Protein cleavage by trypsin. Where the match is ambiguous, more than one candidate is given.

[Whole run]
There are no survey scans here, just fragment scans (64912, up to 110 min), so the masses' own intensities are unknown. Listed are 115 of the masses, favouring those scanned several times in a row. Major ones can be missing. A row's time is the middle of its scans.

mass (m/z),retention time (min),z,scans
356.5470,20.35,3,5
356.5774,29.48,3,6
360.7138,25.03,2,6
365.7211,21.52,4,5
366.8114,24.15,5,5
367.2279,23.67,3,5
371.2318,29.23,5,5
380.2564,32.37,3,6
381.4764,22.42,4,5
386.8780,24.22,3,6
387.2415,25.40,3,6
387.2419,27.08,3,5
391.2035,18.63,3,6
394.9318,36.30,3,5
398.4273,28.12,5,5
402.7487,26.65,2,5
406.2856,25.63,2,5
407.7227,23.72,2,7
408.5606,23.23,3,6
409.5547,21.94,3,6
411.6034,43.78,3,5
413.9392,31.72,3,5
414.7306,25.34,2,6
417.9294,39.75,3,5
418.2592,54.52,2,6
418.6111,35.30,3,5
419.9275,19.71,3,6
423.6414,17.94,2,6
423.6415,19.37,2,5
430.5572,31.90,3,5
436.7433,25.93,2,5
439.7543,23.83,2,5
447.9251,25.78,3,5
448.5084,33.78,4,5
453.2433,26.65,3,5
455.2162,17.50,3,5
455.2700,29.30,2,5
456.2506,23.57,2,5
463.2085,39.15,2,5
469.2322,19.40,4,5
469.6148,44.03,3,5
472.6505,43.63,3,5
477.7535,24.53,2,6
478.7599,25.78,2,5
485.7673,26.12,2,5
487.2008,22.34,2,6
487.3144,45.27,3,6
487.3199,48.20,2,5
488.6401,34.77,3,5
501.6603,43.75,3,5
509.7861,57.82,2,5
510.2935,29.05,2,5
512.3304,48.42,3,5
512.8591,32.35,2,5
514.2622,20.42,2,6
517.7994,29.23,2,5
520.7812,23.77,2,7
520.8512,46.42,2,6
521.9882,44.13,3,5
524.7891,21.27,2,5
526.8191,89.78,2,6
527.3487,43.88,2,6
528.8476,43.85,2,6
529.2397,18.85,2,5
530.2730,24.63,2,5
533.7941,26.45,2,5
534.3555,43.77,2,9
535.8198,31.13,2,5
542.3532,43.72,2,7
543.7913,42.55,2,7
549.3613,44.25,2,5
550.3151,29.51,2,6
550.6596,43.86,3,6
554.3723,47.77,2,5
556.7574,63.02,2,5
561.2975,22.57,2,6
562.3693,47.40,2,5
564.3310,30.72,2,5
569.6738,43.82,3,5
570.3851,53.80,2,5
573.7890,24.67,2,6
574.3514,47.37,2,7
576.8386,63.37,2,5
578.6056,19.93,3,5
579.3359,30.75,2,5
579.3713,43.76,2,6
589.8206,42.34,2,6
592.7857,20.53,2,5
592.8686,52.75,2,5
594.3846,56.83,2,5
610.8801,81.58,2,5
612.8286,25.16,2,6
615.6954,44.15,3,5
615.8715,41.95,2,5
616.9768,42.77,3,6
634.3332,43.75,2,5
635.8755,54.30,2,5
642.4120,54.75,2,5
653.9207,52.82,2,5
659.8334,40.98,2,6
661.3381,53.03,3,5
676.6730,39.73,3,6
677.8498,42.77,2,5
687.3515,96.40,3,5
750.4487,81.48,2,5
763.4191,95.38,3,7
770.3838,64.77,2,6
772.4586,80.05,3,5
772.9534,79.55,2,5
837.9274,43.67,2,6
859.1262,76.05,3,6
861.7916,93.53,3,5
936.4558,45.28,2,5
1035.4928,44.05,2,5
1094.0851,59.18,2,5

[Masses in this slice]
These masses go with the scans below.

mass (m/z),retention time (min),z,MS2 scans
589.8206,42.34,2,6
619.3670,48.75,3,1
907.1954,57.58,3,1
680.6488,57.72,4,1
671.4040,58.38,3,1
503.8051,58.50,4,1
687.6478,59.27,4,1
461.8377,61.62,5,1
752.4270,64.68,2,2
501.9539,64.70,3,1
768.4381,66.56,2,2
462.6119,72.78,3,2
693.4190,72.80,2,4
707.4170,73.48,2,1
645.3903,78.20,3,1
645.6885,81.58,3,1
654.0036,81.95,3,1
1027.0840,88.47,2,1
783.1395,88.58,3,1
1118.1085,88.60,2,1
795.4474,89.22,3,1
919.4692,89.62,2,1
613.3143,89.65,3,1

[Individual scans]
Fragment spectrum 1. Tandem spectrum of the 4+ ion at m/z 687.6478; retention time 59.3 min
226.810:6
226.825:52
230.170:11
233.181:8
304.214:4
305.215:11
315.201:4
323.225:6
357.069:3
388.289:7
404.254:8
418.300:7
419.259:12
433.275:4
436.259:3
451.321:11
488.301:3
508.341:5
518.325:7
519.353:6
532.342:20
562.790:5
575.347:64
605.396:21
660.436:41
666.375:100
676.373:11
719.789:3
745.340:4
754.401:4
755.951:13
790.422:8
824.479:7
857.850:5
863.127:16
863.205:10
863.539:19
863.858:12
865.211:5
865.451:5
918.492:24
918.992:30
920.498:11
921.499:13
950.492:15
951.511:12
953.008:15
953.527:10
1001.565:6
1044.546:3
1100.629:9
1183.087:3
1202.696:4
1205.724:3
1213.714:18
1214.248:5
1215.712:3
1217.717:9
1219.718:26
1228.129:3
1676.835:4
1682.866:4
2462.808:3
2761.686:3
Peptide call: [+304.2071]-NIPVGS[+27.9949]TVHNVEMK[+304.2071]PGK[+304.2071] 0.50 or [+304.2071]-NIPVGST[+27.9949]VHNVEMK[+304.2071]PGK[+304.2071] 0.35
Localization is not certain.
Peak assignments (best match): y3 605.396, b2 532.342, y8++ 755.951, b1 419.259, y1 451.321, b10++ 676.373, whole tag 305.215, b8 1100.629, b12++ 790.422, y9++ 824.479, y4++ 519.353, b7 1001.565, y2 508.341

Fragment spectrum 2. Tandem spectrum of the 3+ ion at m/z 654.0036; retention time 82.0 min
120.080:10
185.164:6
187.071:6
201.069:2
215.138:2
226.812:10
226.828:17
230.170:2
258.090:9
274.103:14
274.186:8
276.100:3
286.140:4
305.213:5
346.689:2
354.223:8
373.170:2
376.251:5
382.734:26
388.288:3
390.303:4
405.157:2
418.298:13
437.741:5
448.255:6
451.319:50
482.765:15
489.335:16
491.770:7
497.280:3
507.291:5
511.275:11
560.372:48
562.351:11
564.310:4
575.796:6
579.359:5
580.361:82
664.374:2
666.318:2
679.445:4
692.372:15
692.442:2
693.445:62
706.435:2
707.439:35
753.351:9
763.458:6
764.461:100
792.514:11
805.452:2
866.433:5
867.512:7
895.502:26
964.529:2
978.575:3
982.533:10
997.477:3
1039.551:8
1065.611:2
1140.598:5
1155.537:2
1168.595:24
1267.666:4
Peptide call: [+304.2071]-AMGQISAMLSYNDVR 0.90
Peak assignments: b4 692.372, y6 753.351, y2 274.186, y7 866.433, whole tag 305.213, b2 507.291, b1 376.251, b3 564.310, y8 997.477, y5 666.318, a4 664.374, y10 1155.537, b5 805.452
Probable second peptide in the scan: [+304.2071]-LAAFGMSGEVIEK[+304.2071]/3 at m/z 654.04, with y1 451.319, b2 489.335, b3 560.372, y2 580.361, y3 693.445, b4 707.439, b5 764.461, y4 792.514, b6 895.502, y6 978.575, b7 982.533, b8 1039.551, y7 1065.611, b9 1168.595, b10 1267.666

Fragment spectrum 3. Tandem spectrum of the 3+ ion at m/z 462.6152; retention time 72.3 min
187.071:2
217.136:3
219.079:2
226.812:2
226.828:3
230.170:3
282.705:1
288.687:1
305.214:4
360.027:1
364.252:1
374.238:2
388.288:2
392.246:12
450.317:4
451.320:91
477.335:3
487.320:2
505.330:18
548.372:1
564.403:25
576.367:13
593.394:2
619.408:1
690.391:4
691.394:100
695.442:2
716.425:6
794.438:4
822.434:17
Peptide call: [+304.2071]-SLADMIK[+304.2071] 0.99
Peak assignments: b4 691.394, y1 451.320, y2 564.403, b2 505.330, b5 822.434, b3 576.367, b1 392.246, whole tag 305.214, a5 794.438, a2 477.335, b2-H2O 487.320, internal AD 187.071, y3 695.442, a3 548.372, y2++ 282.705, a1 364.252

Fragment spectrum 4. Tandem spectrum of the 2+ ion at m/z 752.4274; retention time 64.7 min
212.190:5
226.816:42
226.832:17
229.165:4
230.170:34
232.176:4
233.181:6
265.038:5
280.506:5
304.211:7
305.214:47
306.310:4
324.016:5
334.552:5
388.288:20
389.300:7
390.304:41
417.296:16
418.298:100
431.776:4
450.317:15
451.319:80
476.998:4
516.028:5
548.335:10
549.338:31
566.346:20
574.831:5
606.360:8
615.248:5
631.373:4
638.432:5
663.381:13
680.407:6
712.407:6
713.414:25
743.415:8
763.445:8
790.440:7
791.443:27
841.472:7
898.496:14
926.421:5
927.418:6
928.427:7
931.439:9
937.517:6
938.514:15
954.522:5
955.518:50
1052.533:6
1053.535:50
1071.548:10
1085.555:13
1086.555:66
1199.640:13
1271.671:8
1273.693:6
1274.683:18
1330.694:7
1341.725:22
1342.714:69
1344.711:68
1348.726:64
Peptide call: [+304.2071]-IMGGQFDK[+304.2071] 0.99
Peak assignments: b1 418.298, y1 451.319, y7 1086.555, y6 955.518, b7 1053.535, whole tag 305.214, a1 390.304, b2 549.338, b5 791.443, y3 713.414, y2 566.346, b6 938.514, y5 898.496, b4 663.381, y2-H2O 548.335, a5 763.445, b3 606.360, parent-H2O++ 743.415, y4 841.472

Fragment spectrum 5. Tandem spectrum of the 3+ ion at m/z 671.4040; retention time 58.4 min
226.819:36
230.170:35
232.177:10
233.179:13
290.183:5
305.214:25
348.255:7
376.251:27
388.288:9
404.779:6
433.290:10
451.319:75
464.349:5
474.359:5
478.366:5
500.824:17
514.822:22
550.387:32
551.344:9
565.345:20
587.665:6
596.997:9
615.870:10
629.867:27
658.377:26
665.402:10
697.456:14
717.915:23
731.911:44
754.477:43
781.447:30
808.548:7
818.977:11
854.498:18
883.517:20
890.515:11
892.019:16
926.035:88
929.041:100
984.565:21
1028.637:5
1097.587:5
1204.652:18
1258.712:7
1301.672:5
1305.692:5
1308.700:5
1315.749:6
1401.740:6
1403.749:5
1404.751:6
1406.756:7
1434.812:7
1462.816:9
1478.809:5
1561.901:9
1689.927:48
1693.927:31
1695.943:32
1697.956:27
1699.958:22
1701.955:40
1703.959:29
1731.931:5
Peptide call: [+304.2071]-AK[+304.2071]GYTEGFVK[+304.2071] 0.99
Peak assignments: y1 451.319, b8++ 731.911, y4 754.477, y2 550.387, b9++ 781.447, b6++ 629.867, b1 376.251, b7++ 658.377, whole tag 305.214, b4++ 514.822, y6 984.565, b5++ 565.345, y5 883.517, y8 1204.652, y3 697.456, y9++ 818.977, b3++ 433.290, parent-H2O+++ 665.402, b8 1462.816, a1 348.255, b2 808.548, a8 1434.812, b2++ 404.779, b7 1315.749, b4 1028.637

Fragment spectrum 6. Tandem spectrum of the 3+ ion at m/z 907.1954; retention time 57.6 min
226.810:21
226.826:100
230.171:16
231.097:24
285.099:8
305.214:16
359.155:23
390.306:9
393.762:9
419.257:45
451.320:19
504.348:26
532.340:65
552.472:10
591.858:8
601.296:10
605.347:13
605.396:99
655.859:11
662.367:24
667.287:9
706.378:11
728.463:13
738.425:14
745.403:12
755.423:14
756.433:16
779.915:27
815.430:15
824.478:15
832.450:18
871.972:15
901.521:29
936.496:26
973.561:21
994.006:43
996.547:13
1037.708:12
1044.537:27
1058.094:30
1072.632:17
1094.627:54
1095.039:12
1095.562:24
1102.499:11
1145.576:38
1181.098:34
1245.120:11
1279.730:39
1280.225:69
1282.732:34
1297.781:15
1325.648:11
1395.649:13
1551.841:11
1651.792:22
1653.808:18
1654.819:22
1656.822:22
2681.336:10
Peptide call: [+304.2071]-NIPVGSTVHNVEMK[+304.2071]PGK[+304.2071] 0.99
Peak assignments: y3 605.396, b2 532.340, y15++ 1094.627, b1 419.257, b14++ 1058.094, parent-NH3+++ 901.521, a2 504.348, b10++ 662.367, b7 973.561, y1 451.320, b8 1072.632, whole tag 305.214, y6 1297.781, y9++ 824.478, b4 728.463, b9++ 605.347, y4 1037.708, b12 1551.841

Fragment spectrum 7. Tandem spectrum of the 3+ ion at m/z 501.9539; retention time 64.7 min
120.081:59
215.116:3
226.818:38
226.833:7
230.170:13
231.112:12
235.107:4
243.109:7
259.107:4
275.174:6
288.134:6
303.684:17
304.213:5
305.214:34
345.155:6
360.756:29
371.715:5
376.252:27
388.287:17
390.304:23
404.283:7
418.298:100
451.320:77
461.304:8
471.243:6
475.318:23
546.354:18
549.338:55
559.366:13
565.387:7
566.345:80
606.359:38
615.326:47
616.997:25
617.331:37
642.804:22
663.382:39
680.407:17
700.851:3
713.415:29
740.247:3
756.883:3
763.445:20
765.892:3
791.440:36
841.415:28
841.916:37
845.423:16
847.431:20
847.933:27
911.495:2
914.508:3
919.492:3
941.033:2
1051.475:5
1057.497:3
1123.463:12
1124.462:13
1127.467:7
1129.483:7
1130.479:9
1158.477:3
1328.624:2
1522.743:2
The same neutral mass as scan 4, at another charge and at about the same time. Recurring here: scan 4's b1, b2, b3, b4, b5, y1, y2 and y3.
Peptide call: [+304.2071]-IMGGQFDK[+304.2071] 0.99
Peak assignments: b1 418.298, y2 566.345, y1 451.320, F immonium 120.081, b2 549.338, b4 663.382, b3 606.359, b5 791.440, whole tag 305.214, y3 713.415, a1 390.304, a5 763.445, internal GGQ 243.109

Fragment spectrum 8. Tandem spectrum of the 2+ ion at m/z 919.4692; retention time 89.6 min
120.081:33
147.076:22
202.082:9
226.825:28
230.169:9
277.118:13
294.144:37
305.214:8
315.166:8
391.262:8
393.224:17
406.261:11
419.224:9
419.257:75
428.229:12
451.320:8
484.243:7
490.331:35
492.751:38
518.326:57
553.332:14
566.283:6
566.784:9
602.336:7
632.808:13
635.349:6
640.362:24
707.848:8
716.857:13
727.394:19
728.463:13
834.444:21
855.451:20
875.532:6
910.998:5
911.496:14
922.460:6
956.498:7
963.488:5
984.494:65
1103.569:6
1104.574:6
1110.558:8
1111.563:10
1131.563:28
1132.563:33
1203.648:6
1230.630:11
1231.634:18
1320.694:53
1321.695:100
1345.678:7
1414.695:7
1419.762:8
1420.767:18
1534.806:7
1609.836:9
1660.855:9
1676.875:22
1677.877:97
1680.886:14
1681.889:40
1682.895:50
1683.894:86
Peptide call: [+304.2071]-TFSSQEFVNSLFQ 0.99
Peak assignments: b6 984.494, y2 294.144, F immonium 120.081, b7 iso1 1132.563, b7 1131.563, b3 640.362, y1 147.076, b5 855.451, b4 727.394, b2 553.332, y2-NH3 277.118, b8 1230.630, b1 406.261, whole tag 305.214, internal NSL 315.166, a6 956.498, a7 iso1 1104.574, a7 1103.569
Probable second peptide in the scan: [+304.2071]-NVPLFEQALEFAR/2 at m/z 919.51, with y3 393.224, b2 518.326, y5 635.349, b4 728.463, y7 834.444, b5 875.532, y8 963.488, y9 1110.558, y11 1320.694, y12 1419.762

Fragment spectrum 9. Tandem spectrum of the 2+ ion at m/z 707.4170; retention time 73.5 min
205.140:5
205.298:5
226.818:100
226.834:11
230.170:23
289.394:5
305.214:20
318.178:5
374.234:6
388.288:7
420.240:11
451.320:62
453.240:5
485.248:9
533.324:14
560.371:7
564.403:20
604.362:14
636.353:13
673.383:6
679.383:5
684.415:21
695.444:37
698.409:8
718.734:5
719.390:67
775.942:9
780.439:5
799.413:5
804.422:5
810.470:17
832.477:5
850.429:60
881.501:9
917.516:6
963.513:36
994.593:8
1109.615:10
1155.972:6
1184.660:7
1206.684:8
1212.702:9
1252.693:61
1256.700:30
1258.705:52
Compared with scan 3, this peptide measures about 28.00 Da heavier. Recurring here: scan 3's y1, y2 and y3. Shifted by that mass: that scan's b1 to 420.240, b2 to 533.324, b3 to 604.362, b4 to 719.390, b5 to 850.429.
Peptide call: [+304.2071]-S[+27.9949]LADMIK[+304.2071] 0.90
Peak assignments: b4 719.390, y1 451.320, b5 850.429, y3 695.444, b6 963.513, y2 564.403, whole tag 305.214, y4 810.470, b2 533.324, b3 604.362, b1 420.240, y5 881.501, parent-H2O++ 698.409, y6 994.593

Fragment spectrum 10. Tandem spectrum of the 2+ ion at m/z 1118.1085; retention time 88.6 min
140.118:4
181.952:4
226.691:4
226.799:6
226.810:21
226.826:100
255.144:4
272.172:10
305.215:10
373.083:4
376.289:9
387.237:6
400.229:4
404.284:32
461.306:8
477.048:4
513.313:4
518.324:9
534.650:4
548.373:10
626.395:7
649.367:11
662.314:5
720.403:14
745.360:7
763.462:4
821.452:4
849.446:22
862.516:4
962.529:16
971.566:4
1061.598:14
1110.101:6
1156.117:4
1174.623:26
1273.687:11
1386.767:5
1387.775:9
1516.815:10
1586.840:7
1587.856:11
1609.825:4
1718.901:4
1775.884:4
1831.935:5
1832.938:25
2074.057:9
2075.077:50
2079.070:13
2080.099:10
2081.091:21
Peptide call: [+304.2071]-VGGMAEIVGFNTELLQPR 0.99
Peak assignments: b1 404.284, y10 1174.623, b6 849.446, b7 962.529, b8 1061.598, b5 720.403, y14 iso1 1587.856, b4 649.367, y11 1273.687, whole tag 305.215, y2 272.172, a1 376.289, b3 518.324, b2 461.306, y14 1586.840, y5 626.395, y12 1386.767, y17 1831.935, y4 513.313, a6 821.452, y2-NH3 255.144, b13 1609.825, y3 400.229

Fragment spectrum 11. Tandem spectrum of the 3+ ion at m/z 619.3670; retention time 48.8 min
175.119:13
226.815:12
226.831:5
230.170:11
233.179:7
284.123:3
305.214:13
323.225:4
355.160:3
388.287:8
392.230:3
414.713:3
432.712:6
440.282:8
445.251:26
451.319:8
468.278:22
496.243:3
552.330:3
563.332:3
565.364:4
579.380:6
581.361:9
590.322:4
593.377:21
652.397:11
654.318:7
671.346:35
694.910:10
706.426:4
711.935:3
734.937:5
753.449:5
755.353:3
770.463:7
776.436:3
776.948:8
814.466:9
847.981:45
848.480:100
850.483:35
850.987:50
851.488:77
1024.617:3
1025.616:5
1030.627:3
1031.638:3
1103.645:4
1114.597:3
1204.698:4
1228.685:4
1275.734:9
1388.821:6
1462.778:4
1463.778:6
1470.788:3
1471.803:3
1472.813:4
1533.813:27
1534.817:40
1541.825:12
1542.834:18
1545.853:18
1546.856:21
Peptide call: [+304.2071]-YLATK[+304.2071]PEGAAAR 0.99
Peak assignments: y7 671.346, y5 445.251, b1 468.278, b5++ 593.377, y1 175.119, whole tag 305.214, b3 652.397, y11++ 694.910, b2 581.361, y10 1275.734, a1 440.282, b9++ 770.463, y7-NH3 654.318, y11 1388.821, b4 753.449, b8++ 734.937, y9 1204.698, b7++ 706.426, y8 1103.645, y8++ 552.330, internal PEGA 355.160, internal PEG 284.123

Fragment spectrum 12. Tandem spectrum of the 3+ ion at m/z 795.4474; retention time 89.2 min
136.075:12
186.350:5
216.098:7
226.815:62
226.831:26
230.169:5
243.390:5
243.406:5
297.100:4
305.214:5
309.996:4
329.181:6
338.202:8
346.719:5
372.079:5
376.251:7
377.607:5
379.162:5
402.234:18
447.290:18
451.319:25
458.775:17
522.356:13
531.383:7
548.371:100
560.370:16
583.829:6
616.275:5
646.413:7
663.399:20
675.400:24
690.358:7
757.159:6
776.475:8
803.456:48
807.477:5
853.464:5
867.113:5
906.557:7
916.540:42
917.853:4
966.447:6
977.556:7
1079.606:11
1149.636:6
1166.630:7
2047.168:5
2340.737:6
Peptide call: [+304.2071]-AALDQLYSQLSNLDPK[+304.2071] 0.99
Peak assignments: y2 548.371, b5 803.456, b6 916.540, y1 451.319, b4 675.400, y3 663.399, b2 447.290, b3 560.370, Y immonium 136.075, b7 1079.606, y4 776.475, b1 376.251, internal SQ 216.098, b8 1166.630, y6 977.556, internal SQL 329.181, internal YSQ 379.162, whole tag 305.214

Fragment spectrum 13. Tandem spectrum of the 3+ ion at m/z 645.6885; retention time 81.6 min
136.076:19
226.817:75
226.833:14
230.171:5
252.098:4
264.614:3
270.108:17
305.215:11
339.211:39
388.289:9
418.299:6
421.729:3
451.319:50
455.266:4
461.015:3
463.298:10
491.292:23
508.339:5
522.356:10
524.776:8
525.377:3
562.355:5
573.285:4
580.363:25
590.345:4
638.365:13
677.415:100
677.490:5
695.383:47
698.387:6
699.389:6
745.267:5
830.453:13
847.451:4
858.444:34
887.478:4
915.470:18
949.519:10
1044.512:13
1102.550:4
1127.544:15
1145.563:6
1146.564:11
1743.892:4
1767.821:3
Peptide call: [+304.2071]-WFGYGETLPEK[+304.2071] 0.99
Peak assignments: y3 677.415, y1 451.319, b3 695.383, y3++ 339.211, b4 858.444, y2 580.363, b1 491.292, Y immonium 136.076, b5 915.470, b7-H2O 1127.544, b2 638.365, b6 1044.512, a4 830.453, whole tag 305.215, a1 463.298, b7 1145.563, y2-H2O 562.355, a5 887.478

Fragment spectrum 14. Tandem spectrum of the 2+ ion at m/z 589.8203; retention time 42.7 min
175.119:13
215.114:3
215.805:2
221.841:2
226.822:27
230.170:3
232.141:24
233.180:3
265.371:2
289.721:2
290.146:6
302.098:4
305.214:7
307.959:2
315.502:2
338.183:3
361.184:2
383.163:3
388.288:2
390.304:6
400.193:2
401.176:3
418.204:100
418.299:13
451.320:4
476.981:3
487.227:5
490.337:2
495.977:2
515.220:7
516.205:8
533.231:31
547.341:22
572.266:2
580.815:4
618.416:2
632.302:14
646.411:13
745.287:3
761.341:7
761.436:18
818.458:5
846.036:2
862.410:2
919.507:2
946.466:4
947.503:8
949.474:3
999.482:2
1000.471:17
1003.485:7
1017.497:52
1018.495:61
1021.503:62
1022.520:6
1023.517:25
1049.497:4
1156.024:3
Peptide call: [+304.2071]-IEVN[+0.9840]GEGR 0.99
Peak assignments: y4 418.204, y5 533.231, y2 232.141, b2 547.341, b4 761.436, y6 632.302, y1 175.119, b3 646.411, b1 418.299, y5-NH3 516.205, b6 947.503, y7 761.341, whole tag 305.214, y5-H2O 515.220, a1 390.304, b5 818.458, parent-H2O++ 580.815, internal N[+0.9840]GE 302.098, y2-NH3 215.114, y4-NH3 401.176, y4-H2O 400.193, a3 618.416, y3 361.184, a6 919.507

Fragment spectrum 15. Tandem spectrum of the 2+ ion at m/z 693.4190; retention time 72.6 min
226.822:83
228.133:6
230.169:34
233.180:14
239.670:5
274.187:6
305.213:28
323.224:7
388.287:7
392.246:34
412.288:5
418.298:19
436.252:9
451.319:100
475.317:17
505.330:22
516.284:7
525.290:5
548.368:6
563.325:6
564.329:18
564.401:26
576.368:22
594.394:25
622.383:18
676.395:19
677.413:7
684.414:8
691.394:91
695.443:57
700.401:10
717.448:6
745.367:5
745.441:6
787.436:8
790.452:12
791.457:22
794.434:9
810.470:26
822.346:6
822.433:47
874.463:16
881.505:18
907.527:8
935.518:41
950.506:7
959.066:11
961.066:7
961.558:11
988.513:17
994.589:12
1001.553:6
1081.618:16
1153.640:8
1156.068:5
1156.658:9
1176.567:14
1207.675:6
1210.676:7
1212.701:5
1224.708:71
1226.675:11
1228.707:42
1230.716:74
The same neutral mass as scan 3, in a different charge state and at about the same time. Recurring here: that scan's b1, b2, b3, b4, b5, y1, y2 and y3.
Peptide call: [+304.2071]-SLADMIK[+304.2071] 0.99
Peak assignments: y1 451.319, b4 691.394, y3 695.443, b5 822.433, b6 935.518, b1 392.246, whole tag 305.213, y4 810.470, y2 564.401, b2 505.330, b3 576.368, y5 881.505, y6 994.589, a5 794.434, a6 907.527, parent-H2O++ 684.414, a3 548.368
Probable second peptide in the scan: [+304.2071]-TASINLGMNSSALNIGGR/3 at m/z 694.04, with y5 516.284, b3 564.329, b4 677.413, y8 787.436, b5 791.457, b7 961.558, y10 988.513

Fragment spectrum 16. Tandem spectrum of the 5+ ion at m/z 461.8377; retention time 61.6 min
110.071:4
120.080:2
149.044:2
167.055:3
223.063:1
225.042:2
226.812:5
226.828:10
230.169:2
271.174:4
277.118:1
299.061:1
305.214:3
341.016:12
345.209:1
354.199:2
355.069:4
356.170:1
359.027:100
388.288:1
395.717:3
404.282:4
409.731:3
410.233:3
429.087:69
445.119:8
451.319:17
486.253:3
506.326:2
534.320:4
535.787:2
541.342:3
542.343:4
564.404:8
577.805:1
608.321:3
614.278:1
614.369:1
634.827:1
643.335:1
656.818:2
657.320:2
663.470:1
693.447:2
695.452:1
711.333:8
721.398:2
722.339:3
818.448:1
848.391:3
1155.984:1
Peptide call: [+304.2071]-TGAAGSLMDVLHHPGMNHR 0.90
Peak assignments: y6 711.333, b3 534.320, H immonium 110.071, y12++ 722.339, whole tag 305.214, y7 848.391, y11++ iso1 657.320, y11++ 656.818, a3 506.326, y6++ 356.170, y5 614.278

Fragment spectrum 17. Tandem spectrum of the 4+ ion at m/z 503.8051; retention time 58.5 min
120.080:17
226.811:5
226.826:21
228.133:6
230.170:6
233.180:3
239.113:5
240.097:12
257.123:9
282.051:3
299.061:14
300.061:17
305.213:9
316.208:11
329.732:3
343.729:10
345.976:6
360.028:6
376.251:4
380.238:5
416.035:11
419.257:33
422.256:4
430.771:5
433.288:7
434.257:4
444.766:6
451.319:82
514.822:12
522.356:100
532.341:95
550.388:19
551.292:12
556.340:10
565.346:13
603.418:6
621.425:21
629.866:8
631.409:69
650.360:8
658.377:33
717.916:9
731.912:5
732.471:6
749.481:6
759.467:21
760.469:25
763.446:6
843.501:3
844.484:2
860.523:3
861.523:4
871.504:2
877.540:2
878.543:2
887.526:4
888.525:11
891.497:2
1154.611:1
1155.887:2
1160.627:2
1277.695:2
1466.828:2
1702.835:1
The same neutral mass as scan 5, at another charge and at about the same time. The peaks in common include that scan's b3++, b4++, b5++, b6++, b7++, b8++, y1 and y2.
Peptide call: [+304.2071]-AK[+304.2071]GYTEGFVK[+304.2071] 0.99
Peak assignments: y1 451.319, b7++ 658.377, y2 550.388, F immonium 120.080, b5++ 565.346, b4++ 514.822, b5-H2O++ 556.340, whole tag 305.213, b6++ 629.866, b3++ 433.288, b8++ 731.912, b1 376.251
Probable second peptide in the scan: [+304.2071]-NLVQQVAK[+304.2071]/3 at m/z 503.32, with y2 522.356, b2 532.341, y3 621.425, b3 631.409, y4 749.481, b4 759.467, y5 877.540, b5 887.526

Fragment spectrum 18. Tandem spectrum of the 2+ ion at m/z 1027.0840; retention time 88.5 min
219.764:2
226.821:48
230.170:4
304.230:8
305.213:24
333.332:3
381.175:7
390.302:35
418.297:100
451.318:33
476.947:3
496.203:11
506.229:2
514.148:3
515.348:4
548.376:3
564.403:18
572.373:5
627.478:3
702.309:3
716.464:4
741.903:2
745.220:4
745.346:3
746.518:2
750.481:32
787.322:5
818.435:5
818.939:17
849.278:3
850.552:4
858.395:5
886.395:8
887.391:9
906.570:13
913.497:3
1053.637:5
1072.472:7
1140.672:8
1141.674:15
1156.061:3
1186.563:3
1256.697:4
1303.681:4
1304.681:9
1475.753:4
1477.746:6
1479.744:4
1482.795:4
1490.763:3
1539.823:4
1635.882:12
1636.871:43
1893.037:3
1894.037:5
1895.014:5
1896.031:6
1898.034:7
Peptide call: [+304.2071]-LPGPEDSFGVWLK[+304.2071] 0.99
Peak assignments: b1 418.297, a1 390.302, y1 451.318, y3 750.481, whole tag 305.213, y2 564.403, y5 906.570, internal PGPED 496.203, y7 1140.672, internal PGPE 381.175, b3 572.373, y12++ 818.435, y6 1053.637, b10 1303.681, b2 515.348, b6 913.497

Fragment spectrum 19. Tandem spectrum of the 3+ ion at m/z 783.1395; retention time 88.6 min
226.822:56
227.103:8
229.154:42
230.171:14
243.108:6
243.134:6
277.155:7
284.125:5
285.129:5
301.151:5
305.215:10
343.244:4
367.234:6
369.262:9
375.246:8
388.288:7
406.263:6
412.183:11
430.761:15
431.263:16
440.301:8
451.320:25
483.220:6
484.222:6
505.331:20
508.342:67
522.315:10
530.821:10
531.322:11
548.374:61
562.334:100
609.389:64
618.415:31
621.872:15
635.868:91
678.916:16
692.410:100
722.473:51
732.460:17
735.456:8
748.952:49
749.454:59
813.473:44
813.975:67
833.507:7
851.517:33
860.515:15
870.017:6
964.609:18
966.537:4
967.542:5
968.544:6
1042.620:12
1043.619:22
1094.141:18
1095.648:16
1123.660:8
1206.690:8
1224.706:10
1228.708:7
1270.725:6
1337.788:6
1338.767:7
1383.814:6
Peptide call: [+304.2071]-K[+304.2071]AAEDFLLELTGK[+304.2071] 0.99
Peak assignments: b7++ 692.410, b5++ 562.334, b6++ 635.868, b9++ iso1 813.975, y2 508.342, y3 609.389, b8++ iso1 749.454, y4 722.473, b8++ 748.952, b9++ 813.473, y5 851.517, y1 451.320, y6 964.609, whole tag 305.215, b1++ 369.262, b5 1123.660, b3++ 440.301, y5-H2O 833.507, internal LE 243.134, b10++ 870.017, b6 1270.725, b7 1383.814

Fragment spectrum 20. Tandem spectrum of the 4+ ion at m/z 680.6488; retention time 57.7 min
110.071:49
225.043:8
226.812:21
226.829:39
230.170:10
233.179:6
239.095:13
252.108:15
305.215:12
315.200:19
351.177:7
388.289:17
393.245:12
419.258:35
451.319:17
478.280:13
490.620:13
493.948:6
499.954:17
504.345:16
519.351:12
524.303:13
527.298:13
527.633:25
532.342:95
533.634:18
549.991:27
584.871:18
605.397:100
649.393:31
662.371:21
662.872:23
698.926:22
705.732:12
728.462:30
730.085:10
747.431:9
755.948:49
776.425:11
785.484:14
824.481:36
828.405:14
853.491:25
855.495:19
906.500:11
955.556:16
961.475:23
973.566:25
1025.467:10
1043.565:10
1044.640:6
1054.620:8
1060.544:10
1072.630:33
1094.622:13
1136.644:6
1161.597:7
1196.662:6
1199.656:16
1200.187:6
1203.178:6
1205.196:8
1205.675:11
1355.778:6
Same neutral mass as scan 6, in a different charge state and at about the same time. Recurring here: scan 6's b4, b7, b8, b10++, y1, y3, y9++ and y15++.
Peptide call: [+304.2071]-NIPVGSTVHNVEMK[+304.2071]PGK[+304.2071] 0.99
Peak assignments: y3 605.397, b2 532.342, y8++ 755.948, H immonium 110.071, y9++ 824.481, b1 419.258, b8 1072.630, y6++ 649.393, b4 728.462, y9+++ 549.991, b7 973.566, b10++ iso1 662.872, y7++ 698.926, b10++ 662.371, b6-NH3 855.495, y5++ 584.871, y1 451.319, b7-H2O 955.556, a2 504.345, internal HN 252.108, b5 785.484, y15++ 1094.622, b14+++ 705.732, y4++ 519.351, whole tag 305.215, b12++ 776.425, y15+++ 730.085, y8-NH3++ 747.431, b8-H2O 1054.620, internal VHN 351.177, a8 1044.640

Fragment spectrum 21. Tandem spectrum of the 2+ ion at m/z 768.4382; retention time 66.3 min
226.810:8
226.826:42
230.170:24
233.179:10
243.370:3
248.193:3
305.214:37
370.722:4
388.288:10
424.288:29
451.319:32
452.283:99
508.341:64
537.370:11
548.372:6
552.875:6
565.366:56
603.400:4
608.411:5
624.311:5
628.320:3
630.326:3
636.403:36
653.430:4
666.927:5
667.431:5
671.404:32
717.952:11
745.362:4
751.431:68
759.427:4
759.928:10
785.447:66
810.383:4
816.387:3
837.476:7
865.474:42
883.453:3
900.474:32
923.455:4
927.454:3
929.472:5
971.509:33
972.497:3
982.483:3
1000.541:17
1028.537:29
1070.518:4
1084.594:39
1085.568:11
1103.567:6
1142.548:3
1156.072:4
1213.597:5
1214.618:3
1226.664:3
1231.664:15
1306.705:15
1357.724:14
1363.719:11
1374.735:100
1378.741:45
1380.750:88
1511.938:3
Peptide call: [+304.2071]-FLADNYGK[+304.2071] 0.99
Peak assignments: b1 452.283, b4 751.431, y4 785.447, y2 508.341, b2 565.366, b5 865.474, y7 1084.594, whole tag 305.214, b3 636.403, y6 971.509, y5 900.474, y1 451.319, y3 671.404, b6 1028.537, a1 424.288, a6 1000.541, b7 1085.568, a2 537.370, parent-NH3++ 759.928, a5 837.476, a3 608.411, parent-H2O++ 759.427, y5-NH3 883.453

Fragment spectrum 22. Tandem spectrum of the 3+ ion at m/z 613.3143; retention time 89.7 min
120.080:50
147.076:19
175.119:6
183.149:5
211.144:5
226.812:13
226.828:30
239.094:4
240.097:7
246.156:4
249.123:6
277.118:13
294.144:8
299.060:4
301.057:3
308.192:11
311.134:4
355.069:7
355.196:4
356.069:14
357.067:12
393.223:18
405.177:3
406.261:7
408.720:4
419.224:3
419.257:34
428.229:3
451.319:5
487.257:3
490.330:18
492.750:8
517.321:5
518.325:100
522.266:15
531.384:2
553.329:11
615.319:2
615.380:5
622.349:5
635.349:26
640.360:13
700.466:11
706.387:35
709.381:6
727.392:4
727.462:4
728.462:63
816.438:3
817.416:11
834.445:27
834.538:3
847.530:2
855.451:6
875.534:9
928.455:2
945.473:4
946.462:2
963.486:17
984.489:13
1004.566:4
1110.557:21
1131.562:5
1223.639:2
The same neutral mass as scan 8, at another charge and at about the same time. The peaks in common include that scan's b2, b3, b4, b5, b6, b7, y1 and y2.
Peptide call: [+304.2071]-TFSSQEFVNSLFQ 0.99
Peak assignments: F immonium 120.080, y1 147.076, b6 984.489, y2-NH3 277.118, b3 640.360, b2 553.329, y2 294.144, b1 406.261, b4-H2O 709.381, b5 855.451, b7 1131.562, b3-H2O 622.349, b4 727.392, internal QEF 405.177
Probable second peptide in the scan: [+304.2071]-NVPLFEQALEFAR/3 at m/z 613.34, with y1 175.119, y2 246.156, y3 393.223, b2 518.325, y4 522.266, b3 615.380, y5 635.349, y6 706.387, b4 728.462, y7 834.445, b5 875.534, y8 963.486, b6 1004.566, y9 1110.557, y10 1223.639

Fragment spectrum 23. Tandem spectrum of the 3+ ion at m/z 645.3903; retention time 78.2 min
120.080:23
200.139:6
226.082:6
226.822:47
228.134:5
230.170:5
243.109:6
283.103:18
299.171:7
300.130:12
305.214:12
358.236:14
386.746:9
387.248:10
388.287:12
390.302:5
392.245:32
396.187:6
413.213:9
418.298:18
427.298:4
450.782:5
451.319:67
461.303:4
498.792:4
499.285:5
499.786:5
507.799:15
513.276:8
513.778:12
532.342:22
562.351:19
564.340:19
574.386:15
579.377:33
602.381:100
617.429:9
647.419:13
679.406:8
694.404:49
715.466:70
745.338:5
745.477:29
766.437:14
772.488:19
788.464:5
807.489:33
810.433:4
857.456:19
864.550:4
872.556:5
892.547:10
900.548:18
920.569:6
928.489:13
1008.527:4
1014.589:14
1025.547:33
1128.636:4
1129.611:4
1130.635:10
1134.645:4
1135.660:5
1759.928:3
Peptide call: [+304.2071]-SPLLGQNLLDQK[+304.2071] 0.99
Peak assignments: b3 602.381, b4 715.466, y1 451.319, y3 694.404, y4 807.489, y2 579.377, b1 392.245, y2-NH3 562.351, b5 772.488, b6 900.548, a3 574.386, b7 1014.589, whole tag 305.214, internal GQN 300.130, internal LGQN 413.213, internal LGQ 299.171, internal NL-CO 200.139, internal QN 243.109, y5 920.569, internal NL 228.134, a6 872.556, a2 461.303

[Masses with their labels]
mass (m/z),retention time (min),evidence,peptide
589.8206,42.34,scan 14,[+304.2071]-IEVN[+0.9840]GEGR
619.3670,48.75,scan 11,[+304.2071]-YLATK[+304.2071]PEGAAAR
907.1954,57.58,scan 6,[+304.2071]-NIPVGSTVHNVEMK[+304.2071]PGK[+304.2071]
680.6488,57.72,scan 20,[+304.2071]-NIPVGSTVHNVEMK[+304.2071]PGK[+304.2071]
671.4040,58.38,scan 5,[+304.2071]-AK[+304.2071]GYTEGFVK[+304.2071]
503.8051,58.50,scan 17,[+304.2071]-AK[+304.2071]GYTEGFVK[+304.2071]
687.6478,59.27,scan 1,[+304.2071]-NIPVGS[+27.9949]TVHNVEMK[+304.2071]PGK[+304.2071] (site uncertain)
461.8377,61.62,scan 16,[+304.2071]-TGAAGSLMDVLHHPGMNHR
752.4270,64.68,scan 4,[+304.2071]-IMGGQFDK[+304.2071]
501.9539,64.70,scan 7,[+304.2071]-IMGGQFDK[+304.2071]
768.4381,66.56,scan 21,[+304.2071]-FLADNYGK[+304.2071]
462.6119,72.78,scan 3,[+304.2071]-SLADMIK[+304.2071]
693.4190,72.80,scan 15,[+304.2071]-SLADMIK[+304.2071]
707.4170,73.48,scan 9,[+304.2071]-S[+27.9949]LADMIK[+304.2071]
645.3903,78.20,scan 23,[+304.2071]-SPLLGQNLLDQK[+304.2071]
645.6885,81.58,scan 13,[+304.2071]-WFGYGETLPEK[+304.2071]
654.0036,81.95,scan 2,[+304.2071]-AMGQISAMLSYNDVR
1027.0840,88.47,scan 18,[+304.2071]-LPGPEDSFGVWLK[+304.2071]
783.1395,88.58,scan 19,[+304.2071]-K[+304.2071]AAEDFLLELTGK[+304.2071]
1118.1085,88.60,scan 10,[+304.2071]-VGGMAEIVGFNTELLQPR
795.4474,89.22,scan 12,[+304.2071]-AALDQLYSQLSNLDPK[+304.2071]
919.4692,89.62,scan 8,[+304.2071]-TFSSQEFVNSLFQ
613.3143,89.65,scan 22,[+304.2071]-TFSSQEFVNSLFQ